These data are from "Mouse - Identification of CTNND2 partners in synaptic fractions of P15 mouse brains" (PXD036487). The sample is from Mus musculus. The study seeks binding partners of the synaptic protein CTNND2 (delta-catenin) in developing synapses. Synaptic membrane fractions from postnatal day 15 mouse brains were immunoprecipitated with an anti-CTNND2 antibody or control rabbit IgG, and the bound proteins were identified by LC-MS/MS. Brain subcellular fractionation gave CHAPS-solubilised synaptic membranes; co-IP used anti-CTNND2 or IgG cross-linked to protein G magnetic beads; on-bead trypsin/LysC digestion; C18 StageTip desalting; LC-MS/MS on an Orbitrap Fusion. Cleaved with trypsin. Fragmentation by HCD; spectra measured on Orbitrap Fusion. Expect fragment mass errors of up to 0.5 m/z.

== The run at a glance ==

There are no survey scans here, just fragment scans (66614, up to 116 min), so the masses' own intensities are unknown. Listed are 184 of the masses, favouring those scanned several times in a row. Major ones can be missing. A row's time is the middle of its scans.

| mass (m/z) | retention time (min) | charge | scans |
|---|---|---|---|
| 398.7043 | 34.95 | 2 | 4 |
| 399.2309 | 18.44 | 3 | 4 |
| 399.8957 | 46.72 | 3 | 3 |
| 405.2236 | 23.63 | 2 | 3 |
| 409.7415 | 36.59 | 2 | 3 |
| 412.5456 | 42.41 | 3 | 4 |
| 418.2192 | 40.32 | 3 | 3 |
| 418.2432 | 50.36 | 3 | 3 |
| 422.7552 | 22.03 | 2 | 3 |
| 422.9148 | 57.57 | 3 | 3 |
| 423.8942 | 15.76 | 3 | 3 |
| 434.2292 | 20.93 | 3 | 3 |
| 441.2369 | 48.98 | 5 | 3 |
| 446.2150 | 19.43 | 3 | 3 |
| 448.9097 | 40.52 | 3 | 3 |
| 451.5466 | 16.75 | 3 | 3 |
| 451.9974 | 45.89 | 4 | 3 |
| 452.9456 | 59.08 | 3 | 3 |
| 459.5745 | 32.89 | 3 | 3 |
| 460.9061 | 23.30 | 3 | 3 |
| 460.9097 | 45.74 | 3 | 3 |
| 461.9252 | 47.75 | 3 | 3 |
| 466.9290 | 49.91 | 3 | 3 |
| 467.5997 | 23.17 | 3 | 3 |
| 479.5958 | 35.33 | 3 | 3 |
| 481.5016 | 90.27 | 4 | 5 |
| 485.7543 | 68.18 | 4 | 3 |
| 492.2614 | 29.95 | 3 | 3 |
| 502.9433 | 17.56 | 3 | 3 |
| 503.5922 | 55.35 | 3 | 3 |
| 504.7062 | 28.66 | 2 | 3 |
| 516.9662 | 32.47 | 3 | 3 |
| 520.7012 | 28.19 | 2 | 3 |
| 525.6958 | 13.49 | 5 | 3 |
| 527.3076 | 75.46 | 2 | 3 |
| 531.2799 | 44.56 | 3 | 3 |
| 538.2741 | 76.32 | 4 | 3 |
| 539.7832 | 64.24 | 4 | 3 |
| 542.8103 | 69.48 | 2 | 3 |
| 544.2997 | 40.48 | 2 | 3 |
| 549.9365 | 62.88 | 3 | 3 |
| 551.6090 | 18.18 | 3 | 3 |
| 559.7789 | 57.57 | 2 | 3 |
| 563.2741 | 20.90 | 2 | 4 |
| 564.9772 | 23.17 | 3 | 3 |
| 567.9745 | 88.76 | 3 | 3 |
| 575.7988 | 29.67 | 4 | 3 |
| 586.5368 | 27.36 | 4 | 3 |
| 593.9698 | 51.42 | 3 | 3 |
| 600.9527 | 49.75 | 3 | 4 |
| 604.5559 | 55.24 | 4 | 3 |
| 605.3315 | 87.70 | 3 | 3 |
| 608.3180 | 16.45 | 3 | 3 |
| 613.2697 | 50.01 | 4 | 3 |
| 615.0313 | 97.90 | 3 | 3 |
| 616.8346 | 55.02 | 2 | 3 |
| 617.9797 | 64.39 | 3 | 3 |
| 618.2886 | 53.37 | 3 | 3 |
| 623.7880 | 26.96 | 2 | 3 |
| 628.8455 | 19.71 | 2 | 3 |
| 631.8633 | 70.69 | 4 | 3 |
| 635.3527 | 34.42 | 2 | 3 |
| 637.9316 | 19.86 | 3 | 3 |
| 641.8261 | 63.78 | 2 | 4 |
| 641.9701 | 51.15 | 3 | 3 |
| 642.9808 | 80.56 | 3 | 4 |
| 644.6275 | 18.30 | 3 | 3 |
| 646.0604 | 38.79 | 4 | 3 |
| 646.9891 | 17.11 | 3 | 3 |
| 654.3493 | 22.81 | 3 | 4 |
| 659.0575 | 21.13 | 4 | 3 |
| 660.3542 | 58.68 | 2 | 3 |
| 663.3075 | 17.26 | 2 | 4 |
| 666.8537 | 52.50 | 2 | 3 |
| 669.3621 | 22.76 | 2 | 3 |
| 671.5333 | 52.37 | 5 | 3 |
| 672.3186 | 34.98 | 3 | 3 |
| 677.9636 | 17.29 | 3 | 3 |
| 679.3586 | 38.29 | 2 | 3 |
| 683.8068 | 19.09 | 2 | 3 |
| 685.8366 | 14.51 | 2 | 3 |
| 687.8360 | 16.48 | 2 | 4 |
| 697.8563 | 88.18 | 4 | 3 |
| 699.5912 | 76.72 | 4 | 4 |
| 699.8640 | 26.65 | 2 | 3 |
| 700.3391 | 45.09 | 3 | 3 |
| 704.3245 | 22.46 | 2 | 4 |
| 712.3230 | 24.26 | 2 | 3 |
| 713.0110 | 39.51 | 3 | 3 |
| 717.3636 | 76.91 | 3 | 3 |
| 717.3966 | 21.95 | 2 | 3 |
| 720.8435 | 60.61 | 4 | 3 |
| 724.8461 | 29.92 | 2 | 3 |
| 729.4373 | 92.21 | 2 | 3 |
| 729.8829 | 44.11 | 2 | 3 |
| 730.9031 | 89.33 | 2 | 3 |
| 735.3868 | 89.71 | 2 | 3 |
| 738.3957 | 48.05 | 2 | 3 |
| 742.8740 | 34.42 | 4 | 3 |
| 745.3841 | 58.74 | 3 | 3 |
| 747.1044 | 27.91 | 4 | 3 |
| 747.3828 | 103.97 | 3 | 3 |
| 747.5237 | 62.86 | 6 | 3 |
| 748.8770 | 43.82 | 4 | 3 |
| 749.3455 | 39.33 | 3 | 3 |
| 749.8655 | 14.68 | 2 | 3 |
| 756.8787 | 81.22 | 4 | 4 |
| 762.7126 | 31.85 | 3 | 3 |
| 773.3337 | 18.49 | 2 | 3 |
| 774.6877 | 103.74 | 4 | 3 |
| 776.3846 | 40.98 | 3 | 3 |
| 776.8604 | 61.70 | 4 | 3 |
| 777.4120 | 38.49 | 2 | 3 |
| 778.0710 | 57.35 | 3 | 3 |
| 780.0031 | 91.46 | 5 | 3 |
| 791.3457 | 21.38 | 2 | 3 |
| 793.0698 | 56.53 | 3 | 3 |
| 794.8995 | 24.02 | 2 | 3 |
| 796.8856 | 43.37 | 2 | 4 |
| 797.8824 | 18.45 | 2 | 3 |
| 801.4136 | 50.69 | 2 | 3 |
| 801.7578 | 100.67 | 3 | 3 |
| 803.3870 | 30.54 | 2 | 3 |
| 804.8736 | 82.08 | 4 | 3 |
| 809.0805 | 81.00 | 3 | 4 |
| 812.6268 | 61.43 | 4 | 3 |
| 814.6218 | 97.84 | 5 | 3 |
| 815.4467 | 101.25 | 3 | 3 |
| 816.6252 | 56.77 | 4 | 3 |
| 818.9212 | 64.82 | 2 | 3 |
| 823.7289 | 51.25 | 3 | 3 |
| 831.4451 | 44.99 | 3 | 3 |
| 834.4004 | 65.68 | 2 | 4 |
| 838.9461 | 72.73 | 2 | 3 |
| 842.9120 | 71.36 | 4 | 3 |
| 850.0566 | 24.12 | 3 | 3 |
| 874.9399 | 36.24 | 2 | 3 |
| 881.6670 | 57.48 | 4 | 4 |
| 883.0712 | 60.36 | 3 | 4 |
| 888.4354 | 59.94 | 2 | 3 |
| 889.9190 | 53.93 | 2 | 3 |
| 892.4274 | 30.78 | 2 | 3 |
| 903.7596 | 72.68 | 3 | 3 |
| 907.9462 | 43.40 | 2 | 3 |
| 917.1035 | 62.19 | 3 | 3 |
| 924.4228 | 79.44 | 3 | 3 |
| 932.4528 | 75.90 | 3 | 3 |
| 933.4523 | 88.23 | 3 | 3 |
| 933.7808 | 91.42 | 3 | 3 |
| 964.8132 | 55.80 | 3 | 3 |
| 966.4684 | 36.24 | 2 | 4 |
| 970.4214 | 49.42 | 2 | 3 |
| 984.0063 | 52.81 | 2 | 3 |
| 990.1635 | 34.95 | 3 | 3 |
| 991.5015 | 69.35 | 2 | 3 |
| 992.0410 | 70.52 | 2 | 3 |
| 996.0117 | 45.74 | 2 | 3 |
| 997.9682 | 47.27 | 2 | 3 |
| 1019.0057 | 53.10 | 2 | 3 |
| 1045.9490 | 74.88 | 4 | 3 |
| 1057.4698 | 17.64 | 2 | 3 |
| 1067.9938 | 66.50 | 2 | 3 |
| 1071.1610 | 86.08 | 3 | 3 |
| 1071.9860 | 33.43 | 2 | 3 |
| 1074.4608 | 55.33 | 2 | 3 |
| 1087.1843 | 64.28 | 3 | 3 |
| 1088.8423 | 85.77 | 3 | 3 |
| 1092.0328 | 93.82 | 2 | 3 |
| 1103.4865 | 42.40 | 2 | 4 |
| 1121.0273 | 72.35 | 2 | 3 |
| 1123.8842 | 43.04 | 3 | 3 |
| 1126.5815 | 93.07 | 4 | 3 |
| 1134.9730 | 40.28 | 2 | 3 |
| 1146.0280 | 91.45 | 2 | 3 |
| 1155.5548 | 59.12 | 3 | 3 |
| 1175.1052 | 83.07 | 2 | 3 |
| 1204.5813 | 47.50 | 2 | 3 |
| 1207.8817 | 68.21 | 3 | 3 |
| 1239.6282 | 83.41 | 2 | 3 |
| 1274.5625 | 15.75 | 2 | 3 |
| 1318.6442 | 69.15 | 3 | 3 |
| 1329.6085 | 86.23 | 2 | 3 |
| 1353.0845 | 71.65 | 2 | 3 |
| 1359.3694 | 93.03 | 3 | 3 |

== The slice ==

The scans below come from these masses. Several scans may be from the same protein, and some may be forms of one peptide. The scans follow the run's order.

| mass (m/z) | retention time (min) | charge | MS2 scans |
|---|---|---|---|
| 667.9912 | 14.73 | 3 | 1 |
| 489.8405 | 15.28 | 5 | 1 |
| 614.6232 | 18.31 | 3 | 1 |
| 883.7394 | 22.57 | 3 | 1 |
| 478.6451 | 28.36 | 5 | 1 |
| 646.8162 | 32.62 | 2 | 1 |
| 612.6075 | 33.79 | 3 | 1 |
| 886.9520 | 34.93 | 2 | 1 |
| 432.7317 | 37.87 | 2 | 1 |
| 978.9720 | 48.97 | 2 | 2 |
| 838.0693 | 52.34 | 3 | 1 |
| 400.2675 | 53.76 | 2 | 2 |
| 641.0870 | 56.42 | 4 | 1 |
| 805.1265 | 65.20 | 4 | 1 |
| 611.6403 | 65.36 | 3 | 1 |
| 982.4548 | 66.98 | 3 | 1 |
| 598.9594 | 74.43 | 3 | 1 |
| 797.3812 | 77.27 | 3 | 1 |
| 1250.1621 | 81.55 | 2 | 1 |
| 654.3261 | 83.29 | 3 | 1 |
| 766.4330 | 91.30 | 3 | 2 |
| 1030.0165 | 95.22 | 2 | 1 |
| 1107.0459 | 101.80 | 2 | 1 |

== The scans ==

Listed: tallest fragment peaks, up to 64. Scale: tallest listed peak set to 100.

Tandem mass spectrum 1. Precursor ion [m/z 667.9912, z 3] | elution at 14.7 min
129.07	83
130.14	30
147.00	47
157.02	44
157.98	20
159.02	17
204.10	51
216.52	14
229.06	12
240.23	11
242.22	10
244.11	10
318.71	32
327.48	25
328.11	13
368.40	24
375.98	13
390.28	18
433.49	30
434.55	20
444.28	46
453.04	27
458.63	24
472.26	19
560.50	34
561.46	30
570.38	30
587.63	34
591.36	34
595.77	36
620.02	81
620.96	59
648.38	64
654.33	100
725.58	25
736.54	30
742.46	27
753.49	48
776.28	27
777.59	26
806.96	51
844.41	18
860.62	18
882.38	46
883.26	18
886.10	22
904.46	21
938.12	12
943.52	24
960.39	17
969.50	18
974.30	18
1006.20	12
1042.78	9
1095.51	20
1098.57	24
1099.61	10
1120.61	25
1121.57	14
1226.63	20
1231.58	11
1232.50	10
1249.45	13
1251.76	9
Proposed peptides:
- RPQANSVESEQKEEWGK [near certain]
Identified fragments:
- a(1) or y(1)-H2O, 129.07
- y(1), 147.00
- y(2), 204.10
- y(3), 390.28
- b(4) or y(7)²⁺, 453.04
- y(9)²⁺, 560.50
- y(5), 648.38
- b(6), 654.33
- b(13)²⁺, 742.46
- b(7), 753.49
- y(6), 776.28
- b(14)²⁺, 806.96
- b(8), 882.38
- b(8) iso1, 883.26
- y(7), 904.46
- b(9), 969.50
- b(10), 1098.57
- b(10) iso1, 1099.61
- y(9), 1120.61
- y(9) iso1, 1121.57
- b(11), 1226.63
- y(10), 1249.45

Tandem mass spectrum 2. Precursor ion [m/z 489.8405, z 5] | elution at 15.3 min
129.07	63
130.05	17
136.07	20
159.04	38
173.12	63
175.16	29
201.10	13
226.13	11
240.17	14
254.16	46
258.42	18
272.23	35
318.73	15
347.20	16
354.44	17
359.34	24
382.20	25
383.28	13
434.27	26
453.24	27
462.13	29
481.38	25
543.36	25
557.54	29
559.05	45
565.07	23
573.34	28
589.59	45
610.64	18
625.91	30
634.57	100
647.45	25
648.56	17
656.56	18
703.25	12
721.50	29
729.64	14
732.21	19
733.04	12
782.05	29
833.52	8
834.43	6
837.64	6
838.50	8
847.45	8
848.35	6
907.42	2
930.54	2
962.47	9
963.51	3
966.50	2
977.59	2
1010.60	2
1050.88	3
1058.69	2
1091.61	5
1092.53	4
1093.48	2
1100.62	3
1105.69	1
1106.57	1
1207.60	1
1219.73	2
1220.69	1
Proposed peptides:
- RPQANSVESEQKEEWGKDTAR [near certain]
Identified fragments:
- a(1), 129.07
- imm(W), 159.04
- y(1), 175.16
- a(2), 226.13
- b(2), 254.16
- y(3), 347.20
- b(3), 382.20
- b(4), 453.24
- y(4), 462.13
- y(14)³⁺, 565.07
- y(5)-NH3, 573.34
- y(10)²⁺, 610.64
- y(6), 647.45
- y(7), 833.52
- y(8), 962.47
- y(8) iso1, 963.51
- b(19)²⁺, 1100.62

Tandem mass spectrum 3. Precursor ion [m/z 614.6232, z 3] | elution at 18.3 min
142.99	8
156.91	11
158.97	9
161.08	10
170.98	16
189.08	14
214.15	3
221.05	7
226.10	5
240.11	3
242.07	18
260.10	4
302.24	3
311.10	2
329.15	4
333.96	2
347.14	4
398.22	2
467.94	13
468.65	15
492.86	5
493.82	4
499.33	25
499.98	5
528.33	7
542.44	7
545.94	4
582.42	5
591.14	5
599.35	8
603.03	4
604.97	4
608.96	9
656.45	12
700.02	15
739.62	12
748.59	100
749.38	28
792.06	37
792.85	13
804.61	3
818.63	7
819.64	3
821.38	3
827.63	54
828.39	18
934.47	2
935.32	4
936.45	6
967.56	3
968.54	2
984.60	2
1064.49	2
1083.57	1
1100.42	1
Proposed peptides:
- STASPSNNVYSGGSMARR [near certain]
Identified fragments:
- a(2), 161.08
- b(2)-H2O, 170.98
- b(2), 189.08
- b(3)-H2O, 242.07
- b(3), 260.10
- b(4), 347.14
- y(9)²⁺, 492.86
- y(14)³⁺, 499.33
- y(10)²⁺, 542.44
- y(11)²⁺, 599.35
- parent-H2O³⁺, 608.96
- y(12)²⁺, 656.45
- y(13)²⁺, 700.02
- y(14)-H2O²⁺, 739.62
- y(14)²⁺, 748.59
- y(15)²⁺, 792.06
- y(8), 821.38
- y(16)²⁺, 827.63
- y(9), 984.60
- y(10), 1083.57

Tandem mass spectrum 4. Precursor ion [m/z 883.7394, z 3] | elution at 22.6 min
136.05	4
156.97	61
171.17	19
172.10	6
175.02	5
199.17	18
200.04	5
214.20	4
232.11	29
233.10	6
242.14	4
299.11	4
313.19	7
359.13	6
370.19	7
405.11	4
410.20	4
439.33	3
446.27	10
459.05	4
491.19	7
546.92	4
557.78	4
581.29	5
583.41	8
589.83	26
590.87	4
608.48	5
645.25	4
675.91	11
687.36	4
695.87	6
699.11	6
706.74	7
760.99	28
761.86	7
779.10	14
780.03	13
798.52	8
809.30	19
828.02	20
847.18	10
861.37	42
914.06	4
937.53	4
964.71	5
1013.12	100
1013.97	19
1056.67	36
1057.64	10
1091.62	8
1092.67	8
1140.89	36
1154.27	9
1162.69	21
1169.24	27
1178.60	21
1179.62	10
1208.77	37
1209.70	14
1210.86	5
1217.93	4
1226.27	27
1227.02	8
Proposed peptides:
- VVNGPASPSESTSEEPGSQPEHSPSR [near certain]
Identified fragments:
- y(1)-H2O or b(3)²⁺, 156.97
- a(2), 171.17
- y(1), 175.02
- b(2), 199.17
- b(3), 313.19
- y(3), 359.13
- b(4), 370.19
- y(4), 446.27
- y(5), 583.41
- y(11)²⁺, 589.83
- y(19)³⁺, 675.91
- y(22)³⁺, 760.99
- y(7) or b(9), 809.30
- y(8), 937.53
- y(18)²⁺, 964.71
- y(19)²⁺, 1013.12
- y(20)²⁺, 1056.67
- y(22)²⁺, 1140.89
- y(23)²⁺, 1169.24
- y(11), 1178.60
- y(11) iso1, 1179.62
- y(24)²⁺, 1226.27

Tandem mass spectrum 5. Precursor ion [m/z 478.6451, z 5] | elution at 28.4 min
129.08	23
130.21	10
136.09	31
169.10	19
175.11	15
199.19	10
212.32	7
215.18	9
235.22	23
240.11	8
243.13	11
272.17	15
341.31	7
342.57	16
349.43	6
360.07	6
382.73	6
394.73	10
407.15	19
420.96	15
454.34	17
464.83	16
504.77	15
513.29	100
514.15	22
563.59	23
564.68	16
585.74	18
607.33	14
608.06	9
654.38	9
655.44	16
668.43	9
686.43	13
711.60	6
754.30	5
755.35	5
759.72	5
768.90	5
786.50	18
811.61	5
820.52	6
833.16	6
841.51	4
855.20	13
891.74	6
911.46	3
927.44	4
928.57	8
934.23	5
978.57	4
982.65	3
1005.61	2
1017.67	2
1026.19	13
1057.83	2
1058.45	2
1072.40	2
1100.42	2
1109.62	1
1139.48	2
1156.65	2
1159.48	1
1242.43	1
Proposed peptides:
- VPAASPSAHSISASTPDRTHFPR [near certain]
Identified fragments:
- a(2), 169.10
- y(1), 175.11
- a(3), 240.11
- y(2), 272.17
- y(6)²⁺, 407.15
- y(7)²⁺, 464.83
- y(8)²⁺, 513.29
- y(10)²⁺, 607.33
- y(18)³⁺, 655.44
- y(12)²⁺, 686.43
- y(14)²⁺, 786.50
- y(15)²⁺, 855.20
- y(7)-NH3, 911.46
- y(7), 928.57
- y(17)²⁺, 934.23
- y(18)²⁺, 982.65
- y(19)²⁺, 1026.19

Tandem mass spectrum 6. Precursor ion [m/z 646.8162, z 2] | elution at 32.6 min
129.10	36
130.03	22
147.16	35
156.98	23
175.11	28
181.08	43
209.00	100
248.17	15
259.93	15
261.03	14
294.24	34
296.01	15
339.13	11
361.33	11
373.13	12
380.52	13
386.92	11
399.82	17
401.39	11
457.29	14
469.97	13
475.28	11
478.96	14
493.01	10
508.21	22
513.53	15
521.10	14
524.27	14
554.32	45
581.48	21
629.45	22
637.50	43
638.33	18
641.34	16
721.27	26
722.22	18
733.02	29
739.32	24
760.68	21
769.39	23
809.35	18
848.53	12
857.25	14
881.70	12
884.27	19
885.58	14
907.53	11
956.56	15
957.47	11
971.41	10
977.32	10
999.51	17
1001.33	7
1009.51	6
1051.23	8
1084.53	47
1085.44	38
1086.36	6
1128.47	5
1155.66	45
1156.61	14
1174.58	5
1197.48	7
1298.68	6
Proposed peptides:
- HASLDGASPYFK [near certain]
Identified fragments:
- y(1)-H2O, 129.10
- y(1), 147.16
- a(2), 181.08
- b(2), 209.00
- y(2), 294.24
- b(3), 296.01
- y(3), 457.29
- b(5), 524.27
- y(4), 554.32
- parent-H2O²⁺, 637.50
- y(5), 641.34
- b(8)-H2O, 721.27
- b(8), 739.32
- y(7), 769.39
- b(10), 999.51
- y(10), 1084.53
- y(10) iso1, 1085.44
- b(11)-H2O, 1128.47
- y(11), 1155.66
- y(11) iso1, 1156.61

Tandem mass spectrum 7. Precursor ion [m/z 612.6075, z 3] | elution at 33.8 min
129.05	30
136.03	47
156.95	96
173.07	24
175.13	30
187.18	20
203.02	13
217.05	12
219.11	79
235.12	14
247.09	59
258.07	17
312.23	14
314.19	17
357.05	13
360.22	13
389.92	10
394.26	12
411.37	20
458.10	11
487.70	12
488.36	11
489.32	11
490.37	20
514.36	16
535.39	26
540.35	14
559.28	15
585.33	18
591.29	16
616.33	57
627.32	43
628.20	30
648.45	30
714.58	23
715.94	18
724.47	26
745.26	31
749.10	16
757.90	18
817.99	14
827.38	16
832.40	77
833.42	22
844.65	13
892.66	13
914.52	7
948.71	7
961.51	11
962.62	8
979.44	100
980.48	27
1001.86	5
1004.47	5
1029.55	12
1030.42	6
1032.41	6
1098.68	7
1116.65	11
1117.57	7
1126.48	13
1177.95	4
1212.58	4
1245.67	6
Proposed peptides:
- IGSMSDESDSSLSEVHR [near certain]
Identified fragments:
- y(2)²⁺ or y(1)-H2O, 156.95
- y(1), 175.13
- b(3), 258.07
- y(2), 312.23
- y(5)²⁺, 314.19
- y(3)-NH3, 394.26
- y(3), 411.37
- y(8)²⁺ or b(5)-H2O, 458.10
- y(4), 540.35
- b(6), 591.29
- y(5), 627.32
- y(13)²⁺, 724.47
- y(7), 827.38
- y(8), 914.52
- y(9), 1029.55
- y(9) iso1, 1030.42
- y(10), 1116.65
- y(10) iso1, 1117.57
- y(11), 1245.67

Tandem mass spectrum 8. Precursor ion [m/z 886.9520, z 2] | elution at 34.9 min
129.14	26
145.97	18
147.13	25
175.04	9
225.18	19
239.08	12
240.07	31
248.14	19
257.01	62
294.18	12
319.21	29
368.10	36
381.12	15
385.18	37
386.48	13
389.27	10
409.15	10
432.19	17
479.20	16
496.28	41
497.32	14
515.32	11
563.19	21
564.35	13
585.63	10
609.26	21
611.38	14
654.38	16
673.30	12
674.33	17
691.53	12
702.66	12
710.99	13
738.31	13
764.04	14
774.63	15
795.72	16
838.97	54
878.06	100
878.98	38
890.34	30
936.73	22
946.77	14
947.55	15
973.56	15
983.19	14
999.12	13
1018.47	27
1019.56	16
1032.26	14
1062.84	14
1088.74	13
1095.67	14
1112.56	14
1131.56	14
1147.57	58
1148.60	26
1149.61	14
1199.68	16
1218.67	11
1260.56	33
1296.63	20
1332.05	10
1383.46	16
Proposed peptides:
- QQQQIEAQQQMLATK [near certain]
Identified fragments:
- y(1)-H2O, 129.14
- y(1), 147.13
- b(2)-H2O, 239.08
- b(2)-NH3, 240.07
- y(2), 248.14
- b(2), 257.01
- y(3), 319.21
- b(3)-NH3, 368.10
- b(3), 385.18
- y(4), 432.19
- b(4)-NH3, 496.28
- b(4)-NH3 iso1, 497.32
- y(5), 563.19
- b(5)-NH3, 609.26
- y(6)-H2O, 673.30
- y(6)-NH3, 674.33
- b(6)-NH3, 738.31
- parent-H2O²⁺, 878.06
- y(8), 947.55
- y(9), 1018.47
- y(9) iso1, 1019.56
- y(10), 1147.57
- y(10) iso1, 1148.60
- y(11), 1260.56

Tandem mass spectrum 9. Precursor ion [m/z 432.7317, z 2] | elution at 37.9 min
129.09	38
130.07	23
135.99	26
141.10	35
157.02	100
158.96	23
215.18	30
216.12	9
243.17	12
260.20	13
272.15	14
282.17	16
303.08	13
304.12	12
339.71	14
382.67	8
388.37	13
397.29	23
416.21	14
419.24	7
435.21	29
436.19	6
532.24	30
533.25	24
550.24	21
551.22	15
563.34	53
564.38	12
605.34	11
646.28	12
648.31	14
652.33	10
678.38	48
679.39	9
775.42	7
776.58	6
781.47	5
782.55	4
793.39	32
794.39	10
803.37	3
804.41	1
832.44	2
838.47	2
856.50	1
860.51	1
Proposed peptides: no reliable match

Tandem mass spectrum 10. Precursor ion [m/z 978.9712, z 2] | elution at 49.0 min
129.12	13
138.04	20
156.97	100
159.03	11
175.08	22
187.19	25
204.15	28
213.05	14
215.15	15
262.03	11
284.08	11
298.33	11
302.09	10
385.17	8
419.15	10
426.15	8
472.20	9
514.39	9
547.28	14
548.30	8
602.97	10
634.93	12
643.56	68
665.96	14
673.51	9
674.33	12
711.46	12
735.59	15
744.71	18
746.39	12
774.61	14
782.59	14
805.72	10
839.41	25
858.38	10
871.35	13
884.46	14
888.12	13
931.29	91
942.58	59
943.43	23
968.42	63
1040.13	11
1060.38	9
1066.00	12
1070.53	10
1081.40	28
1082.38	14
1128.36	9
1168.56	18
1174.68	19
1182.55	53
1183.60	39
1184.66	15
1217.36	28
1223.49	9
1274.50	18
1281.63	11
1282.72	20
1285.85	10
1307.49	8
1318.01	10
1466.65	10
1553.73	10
Proposed peptides:
- TLTSSGQVTLGEACSASTSR selected as M+1 [near certain]
Identified fragments:
- y(1)-H2O, 156.97
- y(1), 175.08
- a(2), 187.19
- b(2), 215.15
- y(2), 262.03
- b(3)-H2O, 298.33
- b(4)-H2O, 385.17
- b(5)-H2O, 472.20
- b(6), 547.28
- y(7), 711.46
- a(8), 746.39
- b(8), 774.61
- y(8), 782.59
- b(9)-NH3, 858.38
- y(18)²⁺, 871.35
- y(10), 968.42
- y(11), 1081.40
- y(11) iso1, 1082.38
- b(12), 1174.68
- y(12), 1182.55
- y(12) iso1, 1183.60
- y(13), 1281.63
- y(15), 1466.65
- y(16), 1553.73

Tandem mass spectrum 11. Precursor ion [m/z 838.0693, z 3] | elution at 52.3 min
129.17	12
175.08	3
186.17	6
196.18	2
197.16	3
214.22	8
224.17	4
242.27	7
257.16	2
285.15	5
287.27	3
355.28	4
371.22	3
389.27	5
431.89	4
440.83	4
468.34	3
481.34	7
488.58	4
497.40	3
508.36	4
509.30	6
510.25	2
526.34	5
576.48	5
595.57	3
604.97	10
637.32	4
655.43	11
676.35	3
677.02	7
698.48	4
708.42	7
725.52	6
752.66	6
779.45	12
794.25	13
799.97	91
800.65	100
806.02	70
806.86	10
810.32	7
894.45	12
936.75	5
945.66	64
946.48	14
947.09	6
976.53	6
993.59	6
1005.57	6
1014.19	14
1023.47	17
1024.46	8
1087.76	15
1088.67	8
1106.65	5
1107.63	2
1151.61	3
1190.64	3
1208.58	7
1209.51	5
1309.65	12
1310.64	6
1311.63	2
Proposed peptides:
- KDQMASLTVLDTLCGAEEFPASSV [toss-up]
- TDWSLSDLEQWDRTALYDAVK [long shot]
Identified fragments under the best match:
- y(10), 993.59
- b(10), 1087.76
- b(10) iso1, 1088.67

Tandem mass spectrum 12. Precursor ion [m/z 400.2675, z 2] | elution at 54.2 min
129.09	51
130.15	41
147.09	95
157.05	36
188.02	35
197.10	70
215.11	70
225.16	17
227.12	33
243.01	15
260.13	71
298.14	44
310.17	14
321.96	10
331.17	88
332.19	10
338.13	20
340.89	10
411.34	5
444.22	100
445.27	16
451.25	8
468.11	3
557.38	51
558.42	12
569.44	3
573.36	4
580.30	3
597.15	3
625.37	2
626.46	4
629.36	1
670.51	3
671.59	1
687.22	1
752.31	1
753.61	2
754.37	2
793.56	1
Proposed peptides:
- ELILAIK [very likely]
Identified fragments:
- y(1)-H2O, 129.09
- y(1), 147.09
- a(2), 215.11
- b(2)-H2O, 225.16
- b(2), 243.01
- y(2), 260.13
- y(3), 331.17
- b(3)-H2O, 338.13
- y(4), 444.22
- y(4) iso1, 445.27
- b(4)-H2O, 451.25
- y(5), 557.38
- y(5) iso1, 558.42
- a(6), 625.37
- y(6), 670.51
- y(6) iso1, 671.59

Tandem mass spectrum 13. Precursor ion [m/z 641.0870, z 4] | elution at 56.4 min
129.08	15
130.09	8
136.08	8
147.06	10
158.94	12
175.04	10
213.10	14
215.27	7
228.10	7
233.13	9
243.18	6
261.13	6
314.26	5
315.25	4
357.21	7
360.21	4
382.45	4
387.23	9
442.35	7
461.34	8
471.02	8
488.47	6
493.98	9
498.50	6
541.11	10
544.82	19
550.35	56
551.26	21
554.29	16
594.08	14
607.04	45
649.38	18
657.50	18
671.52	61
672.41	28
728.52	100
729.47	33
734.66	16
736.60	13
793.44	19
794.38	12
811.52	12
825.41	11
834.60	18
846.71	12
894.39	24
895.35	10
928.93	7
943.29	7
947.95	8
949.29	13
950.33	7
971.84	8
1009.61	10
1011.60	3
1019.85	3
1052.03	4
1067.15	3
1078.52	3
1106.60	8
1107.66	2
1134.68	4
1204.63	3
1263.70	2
Proposed peptides:
- REEVRGTSALLENPDTGSVYVLR [near certain]
Identified fragments:
- a(1), 129.08
- imm(Y), 136.08
- y(1), 175.04
- y(3), 387.23
- b(9)²⁺, 493.98
- y(4), 550.35
- y(4) iso1, 551.26
- y(10)²⁺, 554.29
- b(11)²⁺, 607.04
- y(5), 649.38
- b(12)²⁺, 671.52
- b(13)²⁺, 728.52
- y(7), 793.44
- y(7) iso1, 794.38
- b(15)-H2O²⁺, 825.41
- b(15)²⁺, 834.60
- y(8), 894.39
- y(8) iso1, 895.35
- b(18)-H2O²⁺, 947.95
- y(9), 1009.61
- y(10), 1106.60
- y(10) iso1, 1107.66

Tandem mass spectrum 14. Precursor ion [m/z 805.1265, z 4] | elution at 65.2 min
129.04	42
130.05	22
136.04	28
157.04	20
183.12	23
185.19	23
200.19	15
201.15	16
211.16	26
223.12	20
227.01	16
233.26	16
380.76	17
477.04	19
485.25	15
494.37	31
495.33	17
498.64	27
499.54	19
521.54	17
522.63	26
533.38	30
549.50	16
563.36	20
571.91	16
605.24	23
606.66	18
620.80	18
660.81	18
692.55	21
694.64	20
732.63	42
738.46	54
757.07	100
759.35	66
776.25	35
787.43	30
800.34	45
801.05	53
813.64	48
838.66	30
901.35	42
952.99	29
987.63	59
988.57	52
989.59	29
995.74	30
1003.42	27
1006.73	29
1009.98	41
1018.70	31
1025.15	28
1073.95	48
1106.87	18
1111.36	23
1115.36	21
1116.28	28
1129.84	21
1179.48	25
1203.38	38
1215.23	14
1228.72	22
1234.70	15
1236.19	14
Proposed peptides:
- DRWMNVGHEEEELKPYSEPELDLSDAK selected as M+1 [near certain]
Identified fragments:
- y(1)-H2O, 129.04
- imm(Y), 136.04
- y(2)-H2O, 200.19
- y(2)-NH3, 201.15
- y(9)²⁺, 494.37
- y(5), 533.38
- b(9)²⁺ or y(15)-H2O³⁺, 563.36
- b(11)²⁺, 692.55
- y(13)²⁺, 732.63
- b(12)²⁺, 757.07
- b(13)²⁺, 813.64
- y(9), 987.63
- y(19)²⁺, 1111.36
- y(20)²⁺, 1179.48
- y(11), 1203.38
- b(20)²⁺, 1228.72

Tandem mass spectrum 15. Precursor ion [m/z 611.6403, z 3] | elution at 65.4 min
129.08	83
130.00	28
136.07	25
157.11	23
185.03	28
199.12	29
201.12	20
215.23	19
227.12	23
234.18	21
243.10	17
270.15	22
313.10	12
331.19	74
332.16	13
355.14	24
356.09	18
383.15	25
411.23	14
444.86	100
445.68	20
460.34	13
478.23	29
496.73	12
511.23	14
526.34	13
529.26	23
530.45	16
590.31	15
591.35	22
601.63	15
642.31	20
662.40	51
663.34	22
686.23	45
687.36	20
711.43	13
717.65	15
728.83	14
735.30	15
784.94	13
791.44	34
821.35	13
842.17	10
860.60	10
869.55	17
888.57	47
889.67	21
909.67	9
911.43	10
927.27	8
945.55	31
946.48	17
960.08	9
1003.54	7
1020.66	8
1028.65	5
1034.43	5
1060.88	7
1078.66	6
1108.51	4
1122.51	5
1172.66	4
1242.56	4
Proposed peptides:
- KMPGDLSTDPEALFPSK [near certain]
Identified fragments:
- y(1)-H2O, 129.08
- y(2), 234.18
- b(2)-NH3, 243.10
- y(3), 331.19
- y(8)²⁺, 444.86
- y(4)-H2O, 460.34
- y(4), 478.23
- b(5)-H2O, 511.23
- b(5), 529.26
- y(5), 591.35
- b(6), 642.31
- y(6), 662.40
- y(6) iso1, 663.34
- b(7)-H2O, 711.43
- y(7), 791.44
- y(8), 888.57
- y(8) iso1, 889.67
- b(9), 945.55
- b(9) iso1, 946.48
- y(9), 1003.54
- b(12), 1242.56

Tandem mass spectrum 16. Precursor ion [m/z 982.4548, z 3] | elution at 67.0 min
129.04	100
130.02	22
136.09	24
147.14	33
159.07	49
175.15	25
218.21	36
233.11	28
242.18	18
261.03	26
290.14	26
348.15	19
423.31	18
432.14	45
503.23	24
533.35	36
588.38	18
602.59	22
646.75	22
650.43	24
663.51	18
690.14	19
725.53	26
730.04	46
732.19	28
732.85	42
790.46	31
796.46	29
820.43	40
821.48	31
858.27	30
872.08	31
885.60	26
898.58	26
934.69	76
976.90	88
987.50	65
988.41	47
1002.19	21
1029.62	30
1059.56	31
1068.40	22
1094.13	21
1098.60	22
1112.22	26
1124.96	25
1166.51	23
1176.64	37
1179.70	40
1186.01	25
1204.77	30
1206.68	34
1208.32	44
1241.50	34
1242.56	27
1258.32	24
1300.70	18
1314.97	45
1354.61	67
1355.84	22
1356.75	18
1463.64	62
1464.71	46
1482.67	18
Proposed peptides:
- WMNVGHEEEELKPYSEPELDLSDAK [near certain]
Identified fragments:
- y(1)-H2O, 129.04
- imm(Y), 136.09
- y(1), 147.14
- imm(W), 159.07
- y(2), 218.21
- a(2), 290.14
- b(3), 432.14
- a(4), 503.23
- y(5), 533.35
- b(5), 588.38
- y(11)²⁺, 602.59
- y(13)²⁺ or b(12)-H2O²⁺, 732.85
- b(13)²⁺, 790.46
- y(14)²⁺, 796.46
- b(14)²⁺, 872.08
- y(9), 987.50
- y(9) iso1, 988.41
- y(10)-H2O, 1098.60
- y(20)²⁺, 1179.70
- y(21)²⁺, 1208.32
- b(10), 1241.50
- b(10) iso1, 1242.56
- y(23)²⁺, 1314.97
- b(11), 1354.61
- y(13), 1463.64
- y(13) iso1, 1464.71
- b(12), 1482.67

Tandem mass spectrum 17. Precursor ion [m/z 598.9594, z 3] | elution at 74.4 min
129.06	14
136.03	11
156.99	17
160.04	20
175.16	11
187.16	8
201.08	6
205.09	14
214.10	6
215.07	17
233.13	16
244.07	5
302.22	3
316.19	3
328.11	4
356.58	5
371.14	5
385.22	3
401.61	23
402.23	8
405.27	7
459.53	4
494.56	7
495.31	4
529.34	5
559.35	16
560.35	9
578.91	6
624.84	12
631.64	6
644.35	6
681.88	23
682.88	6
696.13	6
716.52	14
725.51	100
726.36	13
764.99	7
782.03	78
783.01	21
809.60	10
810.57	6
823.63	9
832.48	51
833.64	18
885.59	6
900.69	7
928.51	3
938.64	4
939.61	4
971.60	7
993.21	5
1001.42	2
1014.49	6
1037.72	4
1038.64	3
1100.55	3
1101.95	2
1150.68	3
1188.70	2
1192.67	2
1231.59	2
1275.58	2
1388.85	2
Proposed peptides:
- MTISNMEADMNRLLR [near certain]
Identified fragments:
- y(1)-H2O, 156.99
- y(1), 175.16
- a(2), 205.09
- b(2)-H2O, 215.07
- b(2), 233.13
- b(3)-H2O, 328.11
- y(3) or y(6)²⁺, 401.61
- a(4), 405.27
- y(7)²⁺, 459.53
- b(5)-H2O, 529.34
- y(9)²⁺, 559.35
- y(10)²⁺, 624.84
- y(11)²⁺, 681.88
- y(12)-H2O²⁺, 716.52
- y(12)²⁺, 725.51
- y(13)²⁺, 782.03
- y(14)-H2O²⁺, 823.63
- y(14)²⁺, 832.48
- y(8)-NH3, 971.60
- y(9)-NH3, 1100.55

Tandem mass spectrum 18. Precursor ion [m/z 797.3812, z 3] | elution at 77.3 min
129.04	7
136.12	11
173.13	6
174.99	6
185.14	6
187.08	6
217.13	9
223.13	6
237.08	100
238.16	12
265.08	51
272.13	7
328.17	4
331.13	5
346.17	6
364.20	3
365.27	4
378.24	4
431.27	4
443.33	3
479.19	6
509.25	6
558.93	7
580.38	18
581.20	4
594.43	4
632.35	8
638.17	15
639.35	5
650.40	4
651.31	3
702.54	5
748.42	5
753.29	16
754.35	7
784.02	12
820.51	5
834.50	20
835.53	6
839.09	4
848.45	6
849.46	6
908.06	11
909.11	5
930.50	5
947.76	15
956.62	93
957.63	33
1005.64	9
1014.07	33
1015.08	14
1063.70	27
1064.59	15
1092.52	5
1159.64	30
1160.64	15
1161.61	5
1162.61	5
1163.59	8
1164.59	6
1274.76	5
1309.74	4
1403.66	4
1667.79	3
Proposed peptides:
- TYVDPFTYEDPNQAVREFAK [near certain]
Identified fragments:
- y(1)-H2O, 129.04
- imm(Y), 136.12
- a(2), 237.08
- b(2), 265.08
- b(3)-H2O, 346.17
- b(3), 364.20
- y(3), 365.27
- b(4), 479.19
- y(10)²⁺, 580.38
- y(11)²⁺ or y(16)³⁺, 638.17
- y(5), 650.40
- y(12)²⁺, 702.54
- y(13)²⁺, 784.02
- y(7), 820.51
- y(14)²⁺, 834.50
- y(15)²⁺, 908.06
- y(8)-H2O, 930.50
- y(16)-H2O²⁺ or y(16)-NH3²⁺, 947.76
- y(16)²⁺, 956.62
- y(17)²⁺, 1014.07
- y(18)²⁺, 1063.70
- y(10), 1159.64
- y(10) iso1, 1160.64
- y(11), 1274.76
- y(12), 1403.66
- y(14), 1667.79

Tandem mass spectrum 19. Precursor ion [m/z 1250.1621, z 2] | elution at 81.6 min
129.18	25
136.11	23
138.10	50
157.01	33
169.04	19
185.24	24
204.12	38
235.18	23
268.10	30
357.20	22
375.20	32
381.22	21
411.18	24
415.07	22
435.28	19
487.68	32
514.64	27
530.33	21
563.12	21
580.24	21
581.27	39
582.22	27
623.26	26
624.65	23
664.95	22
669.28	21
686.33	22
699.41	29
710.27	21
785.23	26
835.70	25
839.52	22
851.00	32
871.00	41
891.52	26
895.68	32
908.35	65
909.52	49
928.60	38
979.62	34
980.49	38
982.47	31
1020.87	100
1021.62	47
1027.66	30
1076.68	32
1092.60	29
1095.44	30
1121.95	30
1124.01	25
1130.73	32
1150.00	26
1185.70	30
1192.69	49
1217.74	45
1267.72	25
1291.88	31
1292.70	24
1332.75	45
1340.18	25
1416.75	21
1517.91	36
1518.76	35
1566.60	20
Proposed peptides:
- LAEPVASSQVLIVAAAAPTSPDHSPA [very likely]
Identified fragments:
- a(2), 157.01
- b(2), 185.24
- y(4) or b(4), 411.18
- b(6), 581.27
- y(6), 623.26
- y(7), 710.27
- y(9)-NH3, 891.52
- y(9), 908.35
- y(10), 979.62
- b(10), 982.47
- y(13), 1192.69
- y(14), 1291.88
- y(14) iso1, 1292.70
- y(16), 1517.91
- y(16) iso1, 1518.76

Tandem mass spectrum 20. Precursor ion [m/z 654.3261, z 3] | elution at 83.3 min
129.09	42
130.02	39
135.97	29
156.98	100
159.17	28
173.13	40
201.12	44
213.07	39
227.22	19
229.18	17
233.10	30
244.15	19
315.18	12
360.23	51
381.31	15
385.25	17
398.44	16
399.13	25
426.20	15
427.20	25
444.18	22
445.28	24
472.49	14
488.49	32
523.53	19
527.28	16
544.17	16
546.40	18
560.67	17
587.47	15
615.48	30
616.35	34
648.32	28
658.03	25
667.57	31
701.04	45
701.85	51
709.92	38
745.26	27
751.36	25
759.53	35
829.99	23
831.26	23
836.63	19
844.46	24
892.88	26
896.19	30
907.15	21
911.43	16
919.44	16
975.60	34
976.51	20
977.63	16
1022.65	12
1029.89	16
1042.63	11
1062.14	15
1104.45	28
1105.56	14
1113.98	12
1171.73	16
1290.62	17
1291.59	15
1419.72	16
Proposed peptides:
- QDSLVQWEMEVCKLPR [near certain]
Identified fragments:
- y(1)-H2O, 156.98
- imm(W), 159.17
- b(2), 244.15
- y(3), 385.25
- b(4)-H2O, 426.20
- b(4)-NH3, 427.20
- b(4), 444.18
- y(8)²⁺, 488.49
- y(5), 616.35
- parent-H2O³⁺, 648.32
- y(11)-H2O²⁺, 701.04
- y(11)²⁺, 709.92
- y(12)²⁺, 759.53
- b(14)-H2O²⁺, 836.63
- y(7), 844.46
- y(8), 975.60
- y(8) iso1, 976.51
- y(9), 1104.45
- y(9) iso1, 1105.56
- y(10), 1290.62
- y(10) iso1, 1291.59

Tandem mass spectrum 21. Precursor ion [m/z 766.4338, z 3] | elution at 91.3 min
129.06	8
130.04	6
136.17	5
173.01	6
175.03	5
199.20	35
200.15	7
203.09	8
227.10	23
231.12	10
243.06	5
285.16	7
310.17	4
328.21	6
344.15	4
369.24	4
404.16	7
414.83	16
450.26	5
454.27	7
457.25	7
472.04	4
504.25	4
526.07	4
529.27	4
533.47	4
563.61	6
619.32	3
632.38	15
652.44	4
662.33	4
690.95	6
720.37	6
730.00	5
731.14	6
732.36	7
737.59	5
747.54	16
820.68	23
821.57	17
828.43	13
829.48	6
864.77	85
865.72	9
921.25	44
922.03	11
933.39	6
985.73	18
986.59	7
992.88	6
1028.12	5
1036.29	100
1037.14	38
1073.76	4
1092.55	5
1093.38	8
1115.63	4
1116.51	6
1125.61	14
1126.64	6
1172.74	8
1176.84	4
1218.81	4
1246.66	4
Proposed peptides:
- LLTELSFLRVPEAPVIDTQR [near certain]
Identified fragments:
- y(1), 175.03
- a(2), 199.20
- b(2), 227.10
- y(2)-H2O, 285.16
- b(3)-H2O, 310.17
- b(3), 328.21
- y(3), 404.16
- y(7)²⁺, 414.83
- y(8)²⁺, 450.26
- b(4), 457.25
- y(5), 632.38
- y(13)²⁺, 747.54
- y(14)²⁺, 820.68
- y(7), 828.43
- y(7) iso1, 829.48
- y(15)²⁺, 864.77
- y(16)²⁺, 921.25
- y(17)²⁺, 985.73
- y(18)²⁺, 1036.29
- b(9), 1073.76
- y(19)²⁺, 1092.55
- y(10), 1125.61
- y(10) iso1, 1126.64
- b(10), 1172.74

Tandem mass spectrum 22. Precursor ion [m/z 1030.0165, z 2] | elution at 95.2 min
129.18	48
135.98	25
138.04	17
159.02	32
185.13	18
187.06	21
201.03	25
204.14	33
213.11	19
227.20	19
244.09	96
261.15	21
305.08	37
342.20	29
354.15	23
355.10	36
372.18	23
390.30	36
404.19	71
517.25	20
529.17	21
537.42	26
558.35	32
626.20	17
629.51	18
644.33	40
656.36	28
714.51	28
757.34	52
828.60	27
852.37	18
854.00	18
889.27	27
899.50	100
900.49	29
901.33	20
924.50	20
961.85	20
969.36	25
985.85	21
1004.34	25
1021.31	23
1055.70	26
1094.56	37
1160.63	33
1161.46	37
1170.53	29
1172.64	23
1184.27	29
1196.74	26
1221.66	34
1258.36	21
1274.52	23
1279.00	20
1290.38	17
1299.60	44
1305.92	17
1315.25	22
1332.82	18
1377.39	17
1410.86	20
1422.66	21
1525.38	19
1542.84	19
Proposed peptides:
- [Acetyl]-MMVLDKEDGVPMLSVQPK [near certain]
Identified fragments:
- y(1)-H2O, 129.18
- y(2), 244.09
- b(2), 305.08
- y(3)-H2O, 354.15
- y(3), 372.18
- b(3), 404.19
- b(4), 517.25
- y(5), 558.35
- b(11)²⁺, 629.51
- y(13)²⁺, 714.51
- y(15)²⁺, 828.60
- b(7), 889.27
- y(8), 899.50
- y(8) iso1, 900.49
- b(8), 1004.34
- parent-H2O²⁺, 1021.31
- y(10), 1055.70
- b(10), 1160.63
- y(11), 1170.53
- y(12), 1299.60
- y(14), 1542.84

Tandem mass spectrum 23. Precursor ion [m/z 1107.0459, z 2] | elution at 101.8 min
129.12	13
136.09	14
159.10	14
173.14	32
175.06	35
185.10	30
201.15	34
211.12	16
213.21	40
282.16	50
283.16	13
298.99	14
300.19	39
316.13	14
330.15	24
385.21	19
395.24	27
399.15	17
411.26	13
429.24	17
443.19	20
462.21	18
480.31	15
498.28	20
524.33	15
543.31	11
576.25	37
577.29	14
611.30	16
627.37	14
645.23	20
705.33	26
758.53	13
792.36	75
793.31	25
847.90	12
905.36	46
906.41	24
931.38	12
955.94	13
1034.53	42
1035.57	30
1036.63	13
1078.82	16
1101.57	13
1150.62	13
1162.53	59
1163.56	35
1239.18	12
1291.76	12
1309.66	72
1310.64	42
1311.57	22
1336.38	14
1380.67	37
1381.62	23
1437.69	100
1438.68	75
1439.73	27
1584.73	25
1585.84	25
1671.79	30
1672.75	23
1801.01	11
Proposed peptides:
- VLSIESFGAFQELSENTWR [near certain]
Identified fragments:
- imm(W), 159.10
- y(1), 175.06
- a(2), 185.10
- b(2), 213.21
- b(3)-H2O, 282.16
- b(3), 300.19
- a(4), 385.21
- b(4)-H2O, 395.24
- y(3), 462.21
- b(5)-H2O, 524.33
- y(4), 576.25
- y(4) iso1, 577.29
- b(6)-H2O, 611.30
- y(5), 705.33
- b(7)-H2O, 758.53
- y(6), 792.36
- y(6) iso1, 793.31
- y(7), 905.36
- y(7) iso1, 906.41
- y(8), 1034.53
- y(8) iso1, 1035.57
- y(9), 1162.53
- y(9) iso1, 1163.56
- y(10), 1309.66
- y(10) iso1, 1310.64
- y(11), 1380.67
- y(11) iso1, 1381.62
- y(12), 1437.69
- y(12) iso1, 1438.68
- y(13), 1584.73
- y(13) iso1, 1585.84
- y(14), 1671.79
- y(14) iso1, 1672.75
- y(15), 1801.01

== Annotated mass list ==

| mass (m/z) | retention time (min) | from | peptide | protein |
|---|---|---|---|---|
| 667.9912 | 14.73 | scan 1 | RPQANSVESEQKEEWGK | Mark1 |
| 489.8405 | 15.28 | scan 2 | RPQANSVESEQKEEWGKDTAR | Mark1 |
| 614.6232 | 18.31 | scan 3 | STASPSNNVYSGGSMARR | Mark1 |
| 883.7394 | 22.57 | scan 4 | VVNGPASPSESTSEEPGSQPEHSPSR | Kndc1 |
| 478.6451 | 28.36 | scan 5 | VPAASPSAHSISASTPDRTHFPR | a variant or close relative of Mark1 |
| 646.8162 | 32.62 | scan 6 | HASLDGASPYFK | Cbarp |
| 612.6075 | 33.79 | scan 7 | IGSMSDESDSSLSEVHR | a variant or close relative of Kif21a |
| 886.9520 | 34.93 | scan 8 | QQQQIEAQQQMLATK | Tp53bp2 |
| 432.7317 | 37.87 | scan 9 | unassigned | - |
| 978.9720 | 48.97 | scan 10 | TLTSSGQVTLGEACSASTSR selected as M+1 | Kif21a |
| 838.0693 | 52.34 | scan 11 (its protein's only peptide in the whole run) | KDQMASLTVLDTLCGAEEFPASSV (only a guess) | Tex13c3, if the peptide is right (rests on one peptide) |
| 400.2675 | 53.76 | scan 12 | ELILAIK | Clcn4 |
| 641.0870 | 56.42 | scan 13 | REEVRGTSALLENPDTGSVYVLR | Trim46 |
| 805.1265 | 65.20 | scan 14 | DRWMNVGHEEEELKPYSEPELDLSDAK selected as M+1 | Mark1 |
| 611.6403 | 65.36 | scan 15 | KMPGDLSTDPEALFPSK | Kndc1 |
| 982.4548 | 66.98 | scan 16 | WMNVGHEEEELKPYSEPELDLSDAK | Mark1 |
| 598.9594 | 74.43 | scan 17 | MTISNMEADMNRLLR | Kif21a |
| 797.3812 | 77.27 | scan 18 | TYVDPFTYEDPNQAVREFAK | Epha4 |
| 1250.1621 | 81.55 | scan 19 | LAEPVASSQVLIVAAAAPTSPDHSPA | Cbarp |
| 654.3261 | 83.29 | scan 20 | QDSLVQWEMEVCKLPR | Mark1 |
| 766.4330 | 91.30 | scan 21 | LLTELSFLRVPEAPVIDTQR | Trim46 |
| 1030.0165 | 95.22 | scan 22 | [Acetyl]-MMVLDKEDGVPMLSVQPK | Lmo1 |
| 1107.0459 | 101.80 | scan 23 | VLSIESFGAFQELSENTWR | Kndc1 |

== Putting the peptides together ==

- Scans 1, 2, 3, 5, 14, 16 and 20: 7 peptides of Serine/threonine-protein kinase MARK1 (Mark1, Q8VHJ5) or of its close relatives.
- Scans 4, 15 and 23: 3 peptides of Kinase non-catalytic C-lobe domain-containing protein 1 (Kndc1, Q0KK55). These scans cover residues 198-216, 228-244 and 945-970 of its 1742 residues.
- Scans 6 and 19: 2 peptides of Voltage-dependent calcium channel beta subunit-associated regulatory protein (Cbarp, Q66L44). These scans cover residues 288-299 and 673-698 of its 698 residues.
- Scans 7, 10 and 17: 3 peptides of Kinesin-like protein KIF21A (Kif21a, Q9QXL2) or of its close relatives.
- Scans 13 and 21: 2 peptides of Tripartite motif-containing protein 46 (Trim46, Q7TNM2). These scans cover residues 420-439 and 483-505 of its 759 residues.